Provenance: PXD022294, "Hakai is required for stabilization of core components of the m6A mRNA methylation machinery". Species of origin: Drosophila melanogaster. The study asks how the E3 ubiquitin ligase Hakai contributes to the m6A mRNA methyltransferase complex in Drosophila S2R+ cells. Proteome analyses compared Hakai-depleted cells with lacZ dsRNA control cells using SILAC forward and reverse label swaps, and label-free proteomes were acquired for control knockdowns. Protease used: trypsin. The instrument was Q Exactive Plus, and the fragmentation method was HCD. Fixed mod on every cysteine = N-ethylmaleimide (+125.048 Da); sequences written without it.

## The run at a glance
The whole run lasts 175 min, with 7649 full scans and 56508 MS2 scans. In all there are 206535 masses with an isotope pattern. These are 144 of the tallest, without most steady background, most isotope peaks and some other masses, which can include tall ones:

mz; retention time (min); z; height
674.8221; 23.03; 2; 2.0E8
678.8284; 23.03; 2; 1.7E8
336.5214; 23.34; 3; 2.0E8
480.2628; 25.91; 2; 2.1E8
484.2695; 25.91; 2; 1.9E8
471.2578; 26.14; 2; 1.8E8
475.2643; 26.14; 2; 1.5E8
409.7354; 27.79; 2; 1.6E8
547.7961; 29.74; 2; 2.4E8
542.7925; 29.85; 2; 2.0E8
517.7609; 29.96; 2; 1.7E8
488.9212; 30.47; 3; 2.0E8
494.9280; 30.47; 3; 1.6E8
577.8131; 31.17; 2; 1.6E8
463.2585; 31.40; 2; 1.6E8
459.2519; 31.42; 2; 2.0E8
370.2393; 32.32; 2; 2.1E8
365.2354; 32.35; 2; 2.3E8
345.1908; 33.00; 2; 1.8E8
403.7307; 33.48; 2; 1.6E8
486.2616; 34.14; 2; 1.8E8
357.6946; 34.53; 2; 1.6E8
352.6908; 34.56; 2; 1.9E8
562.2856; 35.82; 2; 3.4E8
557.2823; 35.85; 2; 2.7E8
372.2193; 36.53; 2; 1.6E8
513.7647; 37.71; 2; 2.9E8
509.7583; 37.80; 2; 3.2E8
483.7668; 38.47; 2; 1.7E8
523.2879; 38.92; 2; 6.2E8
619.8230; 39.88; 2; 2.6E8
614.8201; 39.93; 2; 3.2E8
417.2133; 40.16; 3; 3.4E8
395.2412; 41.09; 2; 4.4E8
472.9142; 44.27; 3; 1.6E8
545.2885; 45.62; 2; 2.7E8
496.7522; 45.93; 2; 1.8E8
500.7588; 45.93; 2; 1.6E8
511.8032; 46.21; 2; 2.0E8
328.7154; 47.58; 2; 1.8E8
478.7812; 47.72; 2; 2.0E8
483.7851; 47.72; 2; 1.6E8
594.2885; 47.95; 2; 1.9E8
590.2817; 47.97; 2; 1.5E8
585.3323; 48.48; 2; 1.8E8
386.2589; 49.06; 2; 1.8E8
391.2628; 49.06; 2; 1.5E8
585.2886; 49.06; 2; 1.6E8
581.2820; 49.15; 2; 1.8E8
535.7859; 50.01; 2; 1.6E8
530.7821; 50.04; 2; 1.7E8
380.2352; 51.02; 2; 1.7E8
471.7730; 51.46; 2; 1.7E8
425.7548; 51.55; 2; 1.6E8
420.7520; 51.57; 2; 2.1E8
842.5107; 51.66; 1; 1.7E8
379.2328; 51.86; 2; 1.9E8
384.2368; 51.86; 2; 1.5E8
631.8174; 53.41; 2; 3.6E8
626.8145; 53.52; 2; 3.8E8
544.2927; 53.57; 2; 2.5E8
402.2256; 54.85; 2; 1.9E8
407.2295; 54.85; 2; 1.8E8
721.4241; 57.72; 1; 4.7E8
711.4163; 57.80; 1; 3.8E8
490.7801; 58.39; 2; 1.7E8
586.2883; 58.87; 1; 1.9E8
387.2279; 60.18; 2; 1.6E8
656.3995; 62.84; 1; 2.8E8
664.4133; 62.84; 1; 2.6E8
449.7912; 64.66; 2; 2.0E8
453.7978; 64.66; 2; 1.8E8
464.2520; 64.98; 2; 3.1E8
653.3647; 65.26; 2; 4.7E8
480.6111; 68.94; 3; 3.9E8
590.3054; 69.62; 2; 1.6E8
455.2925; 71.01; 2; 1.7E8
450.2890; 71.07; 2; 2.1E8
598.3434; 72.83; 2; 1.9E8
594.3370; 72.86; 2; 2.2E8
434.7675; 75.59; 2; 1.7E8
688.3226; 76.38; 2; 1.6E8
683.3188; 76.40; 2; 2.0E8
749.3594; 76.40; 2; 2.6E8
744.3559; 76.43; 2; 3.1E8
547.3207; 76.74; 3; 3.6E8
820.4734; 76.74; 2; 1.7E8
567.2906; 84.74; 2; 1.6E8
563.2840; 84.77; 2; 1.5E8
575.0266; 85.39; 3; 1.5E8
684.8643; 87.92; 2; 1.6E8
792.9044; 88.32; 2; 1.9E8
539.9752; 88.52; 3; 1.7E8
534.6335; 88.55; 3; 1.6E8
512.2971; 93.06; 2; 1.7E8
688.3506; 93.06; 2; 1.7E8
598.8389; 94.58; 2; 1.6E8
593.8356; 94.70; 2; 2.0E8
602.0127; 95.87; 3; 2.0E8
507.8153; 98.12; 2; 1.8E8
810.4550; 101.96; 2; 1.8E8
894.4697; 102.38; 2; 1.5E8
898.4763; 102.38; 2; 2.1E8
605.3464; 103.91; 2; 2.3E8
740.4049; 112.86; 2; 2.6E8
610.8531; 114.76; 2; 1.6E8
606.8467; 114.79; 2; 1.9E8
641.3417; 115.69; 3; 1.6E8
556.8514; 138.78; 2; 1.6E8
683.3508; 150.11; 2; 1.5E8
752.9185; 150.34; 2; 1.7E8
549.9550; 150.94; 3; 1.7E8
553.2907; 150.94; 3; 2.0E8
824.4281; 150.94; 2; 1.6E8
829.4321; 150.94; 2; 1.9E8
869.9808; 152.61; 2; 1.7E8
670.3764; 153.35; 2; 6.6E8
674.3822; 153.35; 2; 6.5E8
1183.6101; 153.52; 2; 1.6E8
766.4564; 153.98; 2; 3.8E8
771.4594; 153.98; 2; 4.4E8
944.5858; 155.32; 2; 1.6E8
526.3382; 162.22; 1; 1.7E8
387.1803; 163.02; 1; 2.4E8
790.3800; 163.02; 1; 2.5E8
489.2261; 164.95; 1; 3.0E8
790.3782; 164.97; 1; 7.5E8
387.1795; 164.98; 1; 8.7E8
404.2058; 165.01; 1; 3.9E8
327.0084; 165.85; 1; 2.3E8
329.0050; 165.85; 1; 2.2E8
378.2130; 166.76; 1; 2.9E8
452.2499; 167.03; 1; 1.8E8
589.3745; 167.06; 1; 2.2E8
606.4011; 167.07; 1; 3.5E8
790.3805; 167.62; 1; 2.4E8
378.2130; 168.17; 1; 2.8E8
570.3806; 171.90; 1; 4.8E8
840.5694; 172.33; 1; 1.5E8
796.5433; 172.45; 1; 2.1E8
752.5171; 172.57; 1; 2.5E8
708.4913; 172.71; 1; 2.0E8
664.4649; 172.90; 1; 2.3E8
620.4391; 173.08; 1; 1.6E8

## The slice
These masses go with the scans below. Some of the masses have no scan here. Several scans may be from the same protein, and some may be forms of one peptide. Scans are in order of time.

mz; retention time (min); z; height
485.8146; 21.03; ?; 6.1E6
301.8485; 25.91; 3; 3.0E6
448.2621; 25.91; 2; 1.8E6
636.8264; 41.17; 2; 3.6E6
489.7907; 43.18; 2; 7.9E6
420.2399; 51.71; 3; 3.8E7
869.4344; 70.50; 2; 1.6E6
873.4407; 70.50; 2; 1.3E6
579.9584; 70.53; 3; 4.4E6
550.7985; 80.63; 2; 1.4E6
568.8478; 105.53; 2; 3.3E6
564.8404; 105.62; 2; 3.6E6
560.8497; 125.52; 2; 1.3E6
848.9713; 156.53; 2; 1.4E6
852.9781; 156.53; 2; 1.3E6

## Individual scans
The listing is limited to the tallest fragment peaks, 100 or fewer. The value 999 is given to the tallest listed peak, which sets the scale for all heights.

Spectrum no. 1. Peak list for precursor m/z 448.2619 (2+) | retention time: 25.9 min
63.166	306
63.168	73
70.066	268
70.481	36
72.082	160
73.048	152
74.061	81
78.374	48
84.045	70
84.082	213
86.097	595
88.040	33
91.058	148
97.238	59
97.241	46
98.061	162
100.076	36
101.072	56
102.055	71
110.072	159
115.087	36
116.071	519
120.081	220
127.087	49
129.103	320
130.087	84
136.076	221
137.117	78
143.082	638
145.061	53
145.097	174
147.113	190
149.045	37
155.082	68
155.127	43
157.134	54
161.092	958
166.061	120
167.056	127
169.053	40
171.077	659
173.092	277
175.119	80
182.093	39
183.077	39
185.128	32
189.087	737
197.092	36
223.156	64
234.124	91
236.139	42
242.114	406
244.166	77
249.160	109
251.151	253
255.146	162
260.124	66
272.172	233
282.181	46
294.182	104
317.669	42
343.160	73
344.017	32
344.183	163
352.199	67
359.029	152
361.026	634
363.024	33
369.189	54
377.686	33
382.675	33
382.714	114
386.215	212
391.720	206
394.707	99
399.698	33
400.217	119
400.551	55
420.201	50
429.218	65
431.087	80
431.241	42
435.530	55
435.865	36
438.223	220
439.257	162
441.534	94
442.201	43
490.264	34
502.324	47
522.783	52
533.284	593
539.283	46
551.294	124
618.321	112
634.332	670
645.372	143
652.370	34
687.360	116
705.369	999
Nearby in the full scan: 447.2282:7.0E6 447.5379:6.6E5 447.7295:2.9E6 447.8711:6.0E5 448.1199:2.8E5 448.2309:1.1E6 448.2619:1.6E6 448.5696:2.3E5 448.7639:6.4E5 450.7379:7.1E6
What each peak is: y1 +K 147.113, y2 +F 294.182, y3 +H 431.241, y5 +TL 645.372, y6(2+) +H 391.720, b2 +LH 251.151, b3 +T 352.199, y1-H2O 129.103, y1-NH3 130.087, y6-H2O(2+) 382.714, a2 223.156, p-H2O(2+) 439.257, T immonium 74.061, K-NH3 immonium 84.082, L/I immonium 86.097, H immonium 110.072, F immonium 120.081
Sequences that fit: {"LHTLHFK": 0.90}
Likely also present: STATFNPR (2+, m/z 447.23): y1 175.119, b2 189.087, b3 260.124, y2 272.172, y3 386.215, y4 533.284, y5 634.332, y6 705.369

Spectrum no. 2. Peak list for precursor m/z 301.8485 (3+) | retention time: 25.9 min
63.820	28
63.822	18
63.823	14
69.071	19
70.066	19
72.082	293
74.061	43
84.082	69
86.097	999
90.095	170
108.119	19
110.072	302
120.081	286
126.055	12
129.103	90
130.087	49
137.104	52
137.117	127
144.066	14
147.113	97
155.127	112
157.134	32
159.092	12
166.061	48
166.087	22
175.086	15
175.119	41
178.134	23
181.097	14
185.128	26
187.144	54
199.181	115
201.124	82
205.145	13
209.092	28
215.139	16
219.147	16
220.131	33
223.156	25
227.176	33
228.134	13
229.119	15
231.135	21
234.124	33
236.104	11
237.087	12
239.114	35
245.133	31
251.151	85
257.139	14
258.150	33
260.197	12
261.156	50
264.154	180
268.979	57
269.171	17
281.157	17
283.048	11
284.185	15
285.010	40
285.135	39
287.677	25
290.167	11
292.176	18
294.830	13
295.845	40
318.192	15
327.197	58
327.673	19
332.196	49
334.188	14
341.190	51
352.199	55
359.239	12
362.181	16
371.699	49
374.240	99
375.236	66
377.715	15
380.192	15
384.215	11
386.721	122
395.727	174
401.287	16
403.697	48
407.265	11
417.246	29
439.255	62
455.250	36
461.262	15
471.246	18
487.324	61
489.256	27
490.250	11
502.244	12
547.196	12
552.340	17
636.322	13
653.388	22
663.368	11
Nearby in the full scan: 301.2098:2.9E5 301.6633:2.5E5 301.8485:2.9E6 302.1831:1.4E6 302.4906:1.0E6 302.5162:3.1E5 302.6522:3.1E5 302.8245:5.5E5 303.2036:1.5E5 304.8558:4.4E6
Relative to scan 1, this peptide measures about 8.01 Da heavier. Shared peaks include that scan's b2 and b3. Moved by the same mass, divided by the ion's charge: that scan's y1 to 155.127, y3 to 439.255, y5 to 653.388, y6(2+) to 395.727.
What each peak is: y1 +K(+8.01) 155.127, y3 +HF 439.255, y3(2+) 220.131, y4 +L 552.340, y5 +T 653.388, y5(2+) 327.197, y6(2+) +H 395.727, y6(3+) 264.154, b2 +LH 251.151, b3 +T 352.199, y1-H2O 137.117, y2-H2O 284.185, y5-H2O(2+) 318.192, y6-H2O(2+) 386.721, b3-H2O 334.188, a2 223.156, p-H2O(3+) 295.845, internal-TL-CO 187.144, internal-TL 215.139, internal-HT 239.114, internal-HF-CO 257.139, internal-HF 285.135, internal-HTLH 489.256, T immonium 74.061, L/I immonium 86.097, H immonium 110.072, F immonium 120.081
Sequences that fit: {"LHTLHFK(+8.01)": 0.95}

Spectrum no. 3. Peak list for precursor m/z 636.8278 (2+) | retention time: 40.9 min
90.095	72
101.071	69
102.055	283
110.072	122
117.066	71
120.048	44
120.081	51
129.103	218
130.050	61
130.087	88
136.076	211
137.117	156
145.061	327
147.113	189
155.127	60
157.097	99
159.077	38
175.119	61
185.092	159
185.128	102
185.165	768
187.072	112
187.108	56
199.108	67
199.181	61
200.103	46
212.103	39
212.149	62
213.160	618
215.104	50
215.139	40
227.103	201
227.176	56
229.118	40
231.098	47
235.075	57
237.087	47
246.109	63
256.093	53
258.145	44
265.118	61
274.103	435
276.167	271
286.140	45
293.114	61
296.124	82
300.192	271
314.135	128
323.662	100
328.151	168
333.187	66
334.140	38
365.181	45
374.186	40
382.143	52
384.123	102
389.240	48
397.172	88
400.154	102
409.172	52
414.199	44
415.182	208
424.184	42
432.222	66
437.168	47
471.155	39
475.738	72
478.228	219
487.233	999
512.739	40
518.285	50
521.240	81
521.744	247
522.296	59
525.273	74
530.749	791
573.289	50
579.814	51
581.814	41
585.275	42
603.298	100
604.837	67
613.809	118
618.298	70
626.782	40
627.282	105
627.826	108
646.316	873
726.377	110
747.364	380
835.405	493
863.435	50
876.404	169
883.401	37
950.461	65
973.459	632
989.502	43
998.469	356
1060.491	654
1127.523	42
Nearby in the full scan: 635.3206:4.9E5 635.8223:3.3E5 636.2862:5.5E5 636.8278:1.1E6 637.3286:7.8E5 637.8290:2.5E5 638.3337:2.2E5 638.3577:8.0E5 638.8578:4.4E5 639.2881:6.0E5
What each peak is: y1 +R 175.119, y3 +TG 333.187, y6 +PSE 646.316, y6(2+) 323.662, y7 +T 747.364, y7(2+) 374.186, y8 +E 876.404, y9 +P 973.459, y9(2+) 487.233, y10 +S 1060.491, y10(2+) 530.749, b2 +LV 213.160, b3 +S 300.192, y7-H2O(2+) 365.181, y9-H2O(2+) 478.228, y10-H2O(2+) 521.744, a2 185.165, p-H2O(2+) 627.826, internal-SP-CO 157.097, internal-TG 159.077, internal-SP 185.092, internal-VS 187.108, internal-TP 199.108, internal-PE 227.103, internal-ET 231.098, internal-TPS 286.140, internal-SPE-H2O 296.124, internal-SPE 314.135, internal-PET 328.151, internal-SPET 415.182, E immonium 102.055
Sequences that fit: {"LVSPETPSETGR": 0.99}

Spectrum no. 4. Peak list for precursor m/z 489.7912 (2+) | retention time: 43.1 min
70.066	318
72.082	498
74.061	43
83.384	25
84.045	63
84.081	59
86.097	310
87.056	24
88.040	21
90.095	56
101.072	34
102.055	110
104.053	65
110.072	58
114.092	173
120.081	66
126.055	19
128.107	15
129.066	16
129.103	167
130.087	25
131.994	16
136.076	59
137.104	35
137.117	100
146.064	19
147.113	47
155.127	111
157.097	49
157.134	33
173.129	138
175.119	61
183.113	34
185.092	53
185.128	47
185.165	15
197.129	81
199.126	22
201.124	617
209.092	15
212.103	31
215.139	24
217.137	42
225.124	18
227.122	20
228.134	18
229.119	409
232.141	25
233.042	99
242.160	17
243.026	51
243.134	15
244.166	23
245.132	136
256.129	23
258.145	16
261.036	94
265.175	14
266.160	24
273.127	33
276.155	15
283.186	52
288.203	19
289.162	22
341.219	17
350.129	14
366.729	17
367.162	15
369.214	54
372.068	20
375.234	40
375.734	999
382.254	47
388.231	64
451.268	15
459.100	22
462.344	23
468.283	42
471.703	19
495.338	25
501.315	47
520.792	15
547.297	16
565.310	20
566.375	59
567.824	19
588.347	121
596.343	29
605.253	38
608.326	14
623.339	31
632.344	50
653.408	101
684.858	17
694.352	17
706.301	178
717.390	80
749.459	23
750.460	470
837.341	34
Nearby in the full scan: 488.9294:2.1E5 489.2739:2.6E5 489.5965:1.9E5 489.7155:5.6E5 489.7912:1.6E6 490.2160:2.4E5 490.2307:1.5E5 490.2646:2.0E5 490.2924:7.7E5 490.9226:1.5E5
What each peak is: y1 +K(+8.01) 155.127, y2 +Q 283.186, y3 +V 382.254, y4 +L 495.338, y5 +A 566.375, y6 +S 653.408, y7 +P 750.460, y7(2+) 375.734, b2 +VE 229.119, y1-H2O 137.117, y2-H2O 265.175, y2-NH3 266.160, y7-H2O(2+) 366.729, a2 201.124, internal-PS-CO 157.097, internal-AL-CO 157.134, internal-PS 185.092, internal-AL 185.128, internal-VQ 228.134, internal-PSA 256.129, internal-LVQ 341.219, internal-PSAL 369.214, internal-PSALV 468.283, internal-PSALVQ 596.343, P immonium 70.066, V immonium 72.082, E-H2O immonium 84.045, L/I immonium 86.097, Q immonium 101.072, E immonium 102.055
Sequences that fit: {"VEPSALVQK(+8.01)": 0.99}

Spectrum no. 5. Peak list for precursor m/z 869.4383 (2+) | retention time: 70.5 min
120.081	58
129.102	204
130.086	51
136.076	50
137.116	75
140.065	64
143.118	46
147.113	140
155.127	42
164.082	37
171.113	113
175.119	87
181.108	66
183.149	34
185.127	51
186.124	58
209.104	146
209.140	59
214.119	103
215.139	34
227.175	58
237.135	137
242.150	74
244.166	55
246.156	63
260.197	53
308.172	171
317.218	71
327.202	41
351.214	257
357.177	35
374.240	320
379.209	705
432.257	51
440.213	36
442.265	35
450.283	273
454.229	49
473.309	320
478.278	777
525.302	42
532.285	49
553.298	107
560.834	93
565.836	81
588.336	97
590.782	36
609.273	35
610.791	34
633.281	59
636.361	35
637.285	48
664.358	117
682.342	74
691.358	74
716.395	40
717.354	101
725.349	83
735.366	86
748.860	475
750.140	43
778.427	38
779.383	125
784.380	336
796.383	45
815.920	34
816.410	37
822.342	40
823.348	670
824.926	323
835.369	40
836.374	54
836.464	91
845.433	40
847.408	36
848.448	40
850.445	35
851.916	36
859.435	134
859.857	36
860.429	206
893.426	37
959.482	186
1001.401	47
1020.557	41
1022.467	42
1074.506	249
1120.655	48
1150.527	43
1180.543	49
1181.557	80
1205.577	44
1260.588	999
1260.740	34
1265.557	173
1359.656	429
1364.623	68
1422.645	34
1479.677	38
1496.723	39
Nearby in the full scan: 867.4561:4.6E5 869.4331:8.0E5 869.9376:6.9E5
What each peak is: y1 +K 147.113, y2 +L 260.197, y3 +G 317.218, y4 +G 374.240, y5 +V 473.309, y6 +D 588.336, y7 +Q 716.395, y8 +E 845.433, y9 +N 959.482, y10 +D 1074.506, y11 +W 1260.588, y12 +V 1359.656, y13 +H 1496.723, y13(2+) 748.860, y14(2+) +A 784.380, b2 +AV 171.113, b3 +A 242.150, b4 +H 379.209, b5 +V 478.278, b6 +W 664.358, b7 +D 779.383, b8 +N 893.426, b9 +E 1022.467, b10 +Q 1150.527, b11 +D 1265.557, b11(2+) 633.281, b12 +V 1364.623, b15(2+) +GGL 796.383, y1-H2O 129.102, y1-NH3 130.086, y13-NH3 1479.677, a2 143.118, a4 351.214, a5 450.283, a6 636.361, p-H2O(2+) 860.429, internal-AH-CO 181.108, internal-AH 209.104, internal-HV-CO 209.140, internal-VGG 214.119, internal-HV 237.135, internal-VAH 308.172, internal-VGGL 327.202
Sequences that fit: {"AVAHVWDNEQDVGGLK": 0.99}

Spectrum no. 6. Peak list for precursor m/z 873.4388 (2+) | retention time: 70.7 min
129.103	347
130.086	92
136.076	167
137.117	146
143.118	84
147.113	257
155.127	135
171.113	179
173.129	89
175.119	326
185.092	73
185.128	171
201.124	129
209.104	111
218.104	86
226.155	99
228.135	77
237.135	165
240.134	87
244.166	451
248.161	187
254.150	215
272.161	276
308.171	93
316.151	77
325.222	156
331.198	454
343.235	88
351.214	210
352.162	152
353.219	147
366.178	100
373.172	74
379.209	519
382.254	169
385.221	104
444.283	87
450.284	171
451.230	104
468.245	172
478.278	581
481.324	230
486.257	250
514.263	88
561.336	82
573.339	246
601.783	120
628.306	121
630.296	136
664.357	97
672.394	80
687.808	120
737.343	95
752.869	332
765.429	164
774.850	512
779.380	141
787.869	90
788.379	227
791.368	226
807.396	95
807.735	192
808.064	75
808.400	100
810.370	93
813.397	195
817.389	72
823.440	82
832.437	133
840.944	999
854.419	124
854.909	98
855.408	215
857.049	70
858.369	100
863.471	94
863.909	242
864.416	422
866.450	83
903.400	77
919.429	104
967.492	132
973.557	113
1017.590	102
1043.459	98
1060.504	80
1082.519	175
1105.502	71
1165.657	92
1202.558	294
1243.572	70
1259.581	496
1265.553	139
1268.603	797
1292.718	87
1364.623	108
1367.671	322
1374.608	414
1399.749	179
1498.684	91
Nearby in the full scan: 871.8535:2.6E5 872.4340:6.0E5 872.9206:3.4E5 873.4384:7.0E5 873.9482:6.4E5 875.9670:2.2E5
Compared with scan 5, this peptide measures about 8.00 Da heavier. Shared peaks include that scan's b2, b4, b5, b6, b7, b11 and b12. Moved by the same mass, divided by the ion's charge: that scan's y9 to 967.492, y10 to 1082.519, y11 to 1268.603, y12 to 1367.671, y13(2+) to 752.869.
What each peak is: y1 +K(+8.01) 155.127, y4 +GGL 382.254, y5 +V 481.324, y9 967.492, y10 +D 1082.519, y11 +W 1268.603, y12 +V 1367.671, y13(2+) +H 752.869, y14(2+) +A 788.379, b2 +AV 171.113, b4 +AH 379.209, b5 +V 478.278, b6 +W 664.357, b7 +D 779.380, b11 1265.553, b12 +V 1364.623, y1-H2O 137.117, b15-NH3(2+) 787.869, a2 143.118, a4 351.214, a5 450.284, internal-GGL 228.135, internal-VAH 308.171
Sequences that fit: {"AVAHVWDNEQDVGGLK(+8.01)": 0.99}

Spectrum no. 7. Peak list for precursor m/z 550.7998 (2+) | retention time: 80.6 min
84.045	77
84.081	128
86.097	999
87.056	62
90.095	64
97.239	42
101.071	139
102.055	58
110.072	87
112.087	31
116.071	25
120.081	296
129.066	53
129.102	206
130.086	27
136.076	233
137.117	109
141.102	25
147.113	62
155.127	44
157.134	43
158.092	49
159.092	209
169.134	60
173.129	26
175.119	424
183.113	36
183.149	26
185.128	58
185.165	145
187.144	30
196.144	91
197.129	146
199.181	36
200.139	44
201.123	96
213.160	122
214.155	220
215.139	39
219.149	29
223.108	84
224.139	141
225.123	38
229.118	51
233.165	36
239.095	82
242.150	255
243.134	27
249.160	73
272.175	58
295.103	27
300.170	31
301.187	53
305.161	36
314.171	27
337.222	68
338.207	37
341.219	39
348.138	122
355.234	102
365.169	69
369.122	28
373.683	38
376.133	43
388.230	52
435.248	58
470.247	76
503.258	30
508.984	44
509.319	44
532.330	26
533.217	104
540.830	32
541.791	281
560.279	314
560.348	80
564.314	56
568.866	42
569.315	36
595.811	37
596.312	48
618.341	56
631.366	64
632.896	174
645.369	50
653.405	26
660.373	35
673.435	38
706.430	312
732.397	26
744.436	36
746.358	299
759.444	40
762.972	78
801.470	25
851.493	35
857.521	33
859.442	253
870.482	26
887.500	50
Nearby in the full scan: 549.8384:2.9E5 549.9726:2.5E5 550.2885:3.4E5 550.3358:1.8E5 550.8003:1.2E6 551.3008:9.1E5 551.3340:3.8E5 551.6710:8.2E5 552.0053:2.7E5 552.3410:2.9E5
What each peak is: y1 +R 175.119, y3 +NV 388.230, y4 +D 503.258, y5 +G 560.279, y6 +W 746.358, y6(2+) 373.683, y7 +L 859.442, b2 +QL 242.150, b3 +L 355.234, y1-NH3 158.092, y6-NH3(2+) 365.169, b2-H2O 224.139, b2-NH3 225.123, b3-H2O 337.222, b3-NH3 338.207, a1 101.071, a2 214.155, p-H2O(2+) 541.791, internal-LW-CO 272.175, internal-LW 300.170, Q-NH3 immonium 84.045, L/I immonium 86.097, N immonium 87.056, R-NH3 immonium 112.087, W immonium 159.092
Sequences that fit: {"QLLWGDNVR": 0.99}

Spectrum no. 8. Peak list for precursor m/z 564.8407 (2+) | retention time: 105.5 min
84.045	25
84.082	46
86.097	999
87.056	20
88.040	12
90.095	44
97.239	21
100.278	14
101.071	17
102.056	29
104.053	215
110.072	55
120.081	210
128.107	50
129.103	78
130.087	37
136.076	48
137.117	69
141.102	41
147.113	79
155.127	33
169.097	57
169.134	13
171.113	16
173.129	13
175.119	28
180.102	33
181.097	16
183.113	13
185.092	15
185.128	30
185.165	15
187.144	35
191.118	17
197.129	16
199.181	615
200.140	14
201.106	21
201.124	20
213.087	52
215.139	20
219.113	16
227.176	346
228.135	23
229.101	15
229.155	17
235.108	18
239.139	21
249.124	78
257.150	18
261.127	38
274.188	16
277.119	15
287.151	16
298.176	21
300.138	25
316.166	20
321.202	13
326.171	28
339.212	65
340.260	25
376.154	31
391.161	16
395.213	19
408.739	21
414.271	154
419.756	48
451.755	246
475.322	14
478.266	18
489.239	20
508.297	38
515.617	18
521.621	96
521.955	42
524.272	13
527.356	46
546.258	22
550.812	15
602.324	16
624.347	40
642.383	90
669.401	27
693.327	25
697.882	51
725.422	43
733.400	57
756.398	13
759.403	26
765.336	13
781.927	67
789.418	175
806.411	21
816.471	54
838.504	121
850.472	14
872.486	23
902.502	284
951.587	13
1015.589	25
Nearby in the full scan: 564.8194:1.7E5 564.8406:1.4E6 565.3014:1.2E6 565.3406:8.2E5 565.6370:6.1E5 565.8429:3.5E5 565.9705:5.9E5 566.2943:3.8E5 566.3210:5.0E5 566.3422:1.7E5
What each peak is: y1 +K 147.113, y4 +PGI 414.271, y5 +L 527.356, y6 +D 642.383, y7 +M(+15.99) 789.418, y7(2+) 395.213, y8 +I 902.502, y8(2+) 451.755, y9 +I 1015.589, y9(2+) 508.297, b2 +II 227.176, b3 +I 340.260, b5 +M(+15.99)D 602.324, y1-H2O 129.103, y1-NH3 130.087, y7-CH4SO 725.422, y8-CH4SO 838.504, y8-CH4SO(2+) 419.756, y9-CH4SO 951.587, a2 199.181, internal-GI 171.113, internal-IM(+15.99) 261.127, internal-DLP 326.171, internal-IM(+15.99)D 376.154, internal-IIM(+15.99)D 489.239, K-NH3 immonium 84.082, L/I immonium 86.097, D immonium 88.040, M immonium 104.053
Sequences that fit: {"IIIM(+15.99)DLPGIK": 0.99}

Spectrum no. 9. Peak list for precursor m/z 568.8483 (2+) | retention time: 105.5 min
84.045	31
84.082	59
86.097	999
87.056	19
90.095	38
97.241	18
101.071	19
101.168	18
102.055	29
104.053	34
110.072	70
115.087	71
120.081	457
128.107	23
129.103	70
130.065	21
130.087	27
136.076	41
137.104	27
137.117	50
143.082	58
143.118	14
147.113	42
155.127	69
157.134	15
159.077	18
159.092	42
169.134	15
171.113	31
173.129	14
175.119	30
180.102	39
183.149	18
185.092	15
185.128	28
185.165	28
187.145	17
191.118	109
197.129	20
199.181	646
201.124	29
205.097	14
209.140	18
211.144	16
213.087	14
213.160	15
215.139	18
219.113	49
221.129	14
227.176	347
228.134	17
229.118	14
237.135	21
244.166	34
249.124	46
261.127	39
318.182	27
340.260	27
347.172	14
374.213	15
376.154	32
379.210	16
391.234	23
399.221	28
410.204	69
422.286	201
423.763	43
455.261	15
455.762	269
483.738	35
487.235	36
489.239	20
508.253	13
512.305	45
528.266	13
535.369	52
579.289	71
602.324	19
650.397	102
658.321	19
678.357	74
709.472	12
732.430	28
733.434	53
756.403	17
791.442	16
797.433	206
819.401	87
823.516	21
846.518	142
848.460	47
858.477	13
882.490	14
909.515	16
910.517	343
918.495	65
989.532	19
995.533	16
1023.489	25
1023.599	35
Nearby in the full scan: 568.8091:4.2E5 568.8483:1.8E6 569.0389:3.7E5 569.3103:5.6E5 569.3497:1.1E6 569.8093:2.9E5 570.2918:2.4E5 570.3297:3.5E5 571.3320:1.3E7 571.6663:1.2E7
Compared with scan 8, the neutral mass is about 8.02 Da heavier. Shared peaks include scan 8's b2, b3 and b5. Shifted by that mass: that scan's y1 to 155.127, y4 to 422.286, y5 to 535.369, y6 to 650.397, y7 to 797.433.
What each peak is: y1 +K(+8.01) 155.127, y4 +PGI 422.286, y5 +L 535.369, y6 +D 650.397, y7 +M(+15.99) 797.433, y7(2+) 399.221, y8 +I 910.517, y8(2+) 455.762, y9 +I 1023.599, y9(2+) 512.305, b2 +II 227.176, b3 +I 340.260, b5 +M(+15.99)D 602.324, y1-H2O 137.117, y7-CH4SO 733.434, y8-CH4SO 846.518, y8-CH4SO(2+) 423.763, a2 199.181, internal-GI-CO 143.118, internal-GI 171.113, internal-LP-CO 183.149, internal-DL-CO 201.124, internal-LP 211.144, internal-DL 229.118, internal-IM(+15.99) 261.127, internal-IIM(+15.99) 374.213, internal-IM(+15.99)D 376.154, internal-IIM(+15.99)D 489.239, L/I immonium 86.097, M immonium 104.053
Sequences that fit: {"IIIM(+15.99)DLPGIK(+8.01)": 0.99}

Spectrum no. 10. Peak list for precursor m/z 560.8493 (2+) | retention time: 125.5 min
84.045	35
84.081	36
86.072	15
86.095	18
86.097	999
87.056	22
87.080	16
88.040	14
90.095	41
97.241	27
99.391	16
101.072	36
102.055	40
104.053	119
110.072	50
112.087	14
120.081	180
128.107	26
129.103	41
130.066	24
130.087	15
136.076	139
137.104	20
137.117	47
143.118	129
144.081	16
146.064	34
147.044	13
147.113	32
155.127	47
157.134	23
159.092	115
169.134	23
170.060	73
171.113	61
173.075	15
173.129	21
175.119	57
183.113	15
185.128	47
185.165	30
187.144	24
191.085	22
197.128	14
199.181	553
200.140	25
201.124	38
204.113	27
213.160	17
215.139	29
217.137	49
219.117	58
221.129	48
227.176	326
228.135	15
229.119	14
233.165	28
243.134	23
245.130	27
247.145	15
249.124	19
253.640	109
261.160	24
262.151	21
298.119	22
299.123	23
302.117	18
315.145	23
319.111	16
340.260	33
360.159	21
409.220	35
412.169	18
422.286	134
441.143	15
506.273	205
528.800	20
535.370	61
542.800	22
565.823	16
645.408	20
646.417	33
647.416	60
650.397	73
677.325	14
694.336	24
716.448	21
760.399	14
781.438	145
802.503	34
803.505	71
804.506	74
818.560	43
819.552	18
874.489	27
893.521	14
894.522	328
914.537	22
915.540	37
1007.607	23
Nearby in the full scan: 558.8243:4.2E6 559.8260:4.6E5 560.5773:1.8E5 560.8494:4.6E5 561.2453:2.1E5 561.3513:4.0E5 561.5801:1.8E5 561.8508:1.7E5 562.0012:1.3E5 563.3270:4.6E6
Compared with scan 9, this peptide measures about 16.00 Da lighter. Shared peaks include that scan's b2, b3, y1, y4, y5 and y6. Moved by the same mass: scan 9's y7 to 781.438, y8 to 894.522, y9 to 1007.607.
What each peak is: y1 +K(+8.01) 155.127, y4 +PGI 422.286, y5 +L 535.370, y6 +D 650.397, y7 +M 781.438, y8 +I 894.522, y9 +I 1007.607, b2 +II 227.176, b3 +I 340.260, y1-H2O 137.117, a2 199.181, internal-GI-CO 143.118, internal-GI 171.113, internal-DL-CO 201.124, internal-IM-CO 217.137, internal-DL 229.119, internal-IM 245.130, internal-IMD 360.159, L/I immonium 86.097, D immonium 88.040, M immonium 104.053
Sequences that fit: {"IIIMDLPGIK(+8.01)": 0.99}

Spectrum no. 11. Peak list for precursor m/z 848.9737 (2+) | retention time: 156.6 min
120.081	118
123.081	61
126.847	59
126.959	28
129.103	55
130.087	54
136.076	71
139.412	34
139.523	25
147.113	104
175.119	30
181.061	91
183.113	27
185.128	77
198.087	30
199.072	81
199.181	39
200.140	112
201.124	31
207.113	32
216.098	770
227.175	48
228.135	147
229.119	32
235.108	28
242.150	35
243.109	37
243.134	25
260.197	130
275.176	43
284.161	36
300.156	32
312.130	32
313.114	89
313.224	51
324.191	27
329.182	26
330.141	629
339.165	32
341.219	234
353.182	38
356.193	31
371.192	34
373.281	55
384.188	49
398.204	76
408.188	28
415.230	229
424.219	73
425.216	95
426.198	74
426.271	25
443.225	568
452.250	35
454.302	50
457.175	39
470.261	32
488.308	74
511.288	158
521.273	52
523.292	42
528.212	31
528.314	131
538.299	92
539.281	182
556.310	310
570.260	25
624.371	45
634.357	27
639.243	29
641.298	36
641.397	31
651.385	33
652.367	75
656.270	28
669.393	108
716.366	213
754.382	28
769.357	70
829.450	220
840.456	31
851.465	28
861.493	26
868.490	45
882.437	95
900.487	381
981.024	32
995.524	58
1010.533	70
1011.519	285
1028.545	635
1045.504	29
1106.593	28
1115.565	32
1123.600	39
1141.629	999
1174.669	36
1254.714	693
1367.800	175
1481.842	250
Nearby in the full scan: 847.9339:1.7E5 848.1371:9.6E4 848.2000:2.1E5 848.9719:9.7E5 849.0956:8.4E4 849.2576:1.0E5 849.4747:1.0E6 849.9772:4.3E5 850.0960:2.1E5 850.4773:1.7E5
What each peak is: y1 +K 147.113, y2 +L 260.197, y3 +I 373.281, y4 +D 488.308, y5 +C 716.366, y6 +L 829.450, y7 +A 900.487, y8 +Q 1028.545, y9 +I 1141.629, y10 +L 1254.714, y11 +L 1367.800, y12 +N 1481.842, b2 +SQ 216.098, b3 +N 330.141, b4 +L 443.225, b5 +L 556.310, b6 +I 669.393, b8 +QA 868.490, y1-H2O 129.103, y1-NH3 130.087, y8-H2O 1010.533, y8-NH3 1011.519, b2-H2O 198.087, b2-NH3 199.072, b3-H2O 312.130, b3-NH3 313.114, b4-H2O 425.216, b4-NH3 426.198, b5-H2O 538.299, b5-NH3 539.281, b6-H2O 651.385, b6-NH3 652.367, b8-NH3 851.465, a4 415.230, a5 528.314, a6 641.397, p-NH3(2+) 840.456, internal-AL 185.128, internal-LL-CO 199.181, internal-NL-CO 200.140, internal-DI-CO 201.124, internal-LL 227.175, internal-NL 228.135, internal-DI 229.119, internal-IQ 242.150, internal-QN 243.109, internal-NLL 341.219, internal-QNL 356.193, internal-LIQA 426.271, internal-NLLI 454.302, internal-LCD 457.175, internal-ALCD 528.212, internal-LCDI 570.260
Sequences that fit: {"SQNLLIQALCDILK": 0.99}

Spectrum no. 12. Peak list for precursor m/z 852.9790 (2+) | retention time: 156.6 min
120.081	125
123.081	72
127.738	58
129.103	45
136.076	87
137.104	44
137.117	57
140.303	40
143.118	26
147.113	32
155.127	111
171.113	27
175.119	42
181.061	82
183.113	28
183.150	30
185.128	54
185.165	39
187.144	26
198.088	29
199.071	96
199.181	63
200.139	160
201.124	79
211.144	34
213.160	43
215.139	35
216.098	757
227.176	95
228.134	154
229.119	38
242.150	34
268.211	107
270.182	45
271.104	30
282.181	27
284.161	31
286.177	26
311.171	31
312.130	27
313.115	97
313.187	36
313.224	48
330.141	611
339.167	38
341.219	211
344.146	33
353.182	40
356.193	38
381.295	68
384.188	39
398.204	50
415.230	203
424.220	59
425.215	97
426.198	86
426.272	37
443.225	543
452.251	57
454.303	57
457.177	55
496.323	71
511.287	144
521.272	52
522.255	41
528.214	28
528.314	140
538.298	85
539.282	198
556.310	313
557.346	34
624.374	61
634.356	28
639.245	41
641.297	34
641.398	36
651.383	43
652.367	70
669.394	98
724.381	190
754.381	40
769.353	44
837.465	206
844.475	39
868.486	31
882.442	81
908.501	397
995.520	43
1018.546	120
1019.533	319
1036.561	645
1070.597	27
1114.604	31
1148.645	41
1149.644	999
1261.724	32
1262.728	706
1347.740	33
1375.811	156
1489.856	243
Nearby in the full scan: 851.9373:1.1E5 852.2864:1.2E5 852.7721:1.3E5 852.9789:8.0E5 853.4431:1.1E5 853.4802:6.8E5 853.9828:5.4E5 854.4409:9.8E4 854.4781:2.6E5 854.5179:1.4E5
Compared with scan 11, this peptide measures about 8.01 Da heavier. Recurring here: scan 11's b2, b3, b4, b5, b6 and b8. Moved by the same mass: that scan's y1 to 155.127, y2 to 268.211, y3 to 381.295, y4 to 496.323, y5 to 724.381.
What each peak is: y1 +K(+8.01) 155.127, y2 +L 268.211, y3 +I 381.295, y4 +D 496.323, y5 +C 724.381, y6 +L 837.465, y7 +A 908.501, y8 +Q 1036.561, y9 +I 1149.644, y10 +L 1262.728, y11 +L 1375.811, y12 +N 1489.856, b2 +SQ 216.098, b3 +N 330.141, b4 +L 443.225, b5 +L 556.310, b6 +I 669.394, b8 +QA 868.486, y1-H2O 137.117, y8-H2O 1018.546, y8-NH3 1019.533, b2-H2O 198.088, b2-NH3 199.071, b3-H2O 312.130, b3-NH3 313.115, b4-H2O 425.215, b4-NH3 426.198, b5-H2O 538.298, b5-NH3 539.282, b6-H2O 651.383, b6-NH3 652.367, a4 415.230, a5 528.314, a6 641.398, internal-AL 185.128, internal-LL-CO 199.181, internal-NL-CO 200.139, internal-DI-CO 201.124, internal-LL 227.176, internal-NL 228.134, internal-DI 229.119, internal-IQ 242.150, internal-IQA 313.187, internal-NLL 341.219, internal-QNL 356.193, internal-LIQA 426.272, internal-NLLI 454.303, internal-LCD 457.177, internal-ALCD 528.214
Sequences that fit: {"SQNLLIQALCDILK(+8.01)": 0.99}

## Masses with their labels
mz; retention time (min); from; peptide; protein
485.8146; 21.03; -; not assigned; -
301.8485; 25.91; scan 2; LHTLHFK(+8.01); mindy3
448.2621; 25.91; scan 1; LHTLHFK; mindy3
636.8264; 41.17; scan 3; LVSPETPSETGR; mindy3
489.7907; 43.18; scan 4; VEPSALVQK(+8.01); mindy3
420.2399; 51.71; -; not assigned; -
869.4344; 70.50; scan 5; AVAHVWDNEQDVGGLK; mindy3
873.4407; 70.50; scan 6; AVAHVWDNEQDVGGLK(+8.01); mindy3
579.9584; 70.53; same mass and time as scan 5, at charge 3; AVAHVWDNEQDVGGLK; mindy3
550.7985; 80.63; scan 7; QLLWGDNVR; mindy3
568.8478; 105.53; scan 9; IIIM(+15.99)DLPGIK(+8.01); mindy3
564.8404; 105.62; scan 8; IIIM(+15.99)DLPGIK; mindy3
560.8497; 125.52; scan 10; IIIMDLPGIK(+8.01); mindy3
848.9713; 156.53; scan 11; SQNLLIQALCDILK; mindy3
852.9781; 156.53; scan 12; SQNLLIQALCDILK(+8.01); mindy3

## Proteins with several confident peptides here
- Scans 1, 2, 3, 4, 5, 6, 7, 8, 9, 10, 11 and 12: 7 peptides of Ubiquitin carboxyl-terminal hydrolase MINDY-3 homolog (mindy3, Q9VWN5). These scans cover residues 102-110, 126-134, 152-161, 170-183, 269-275, 345-360 and 414-425 of its 560 residues.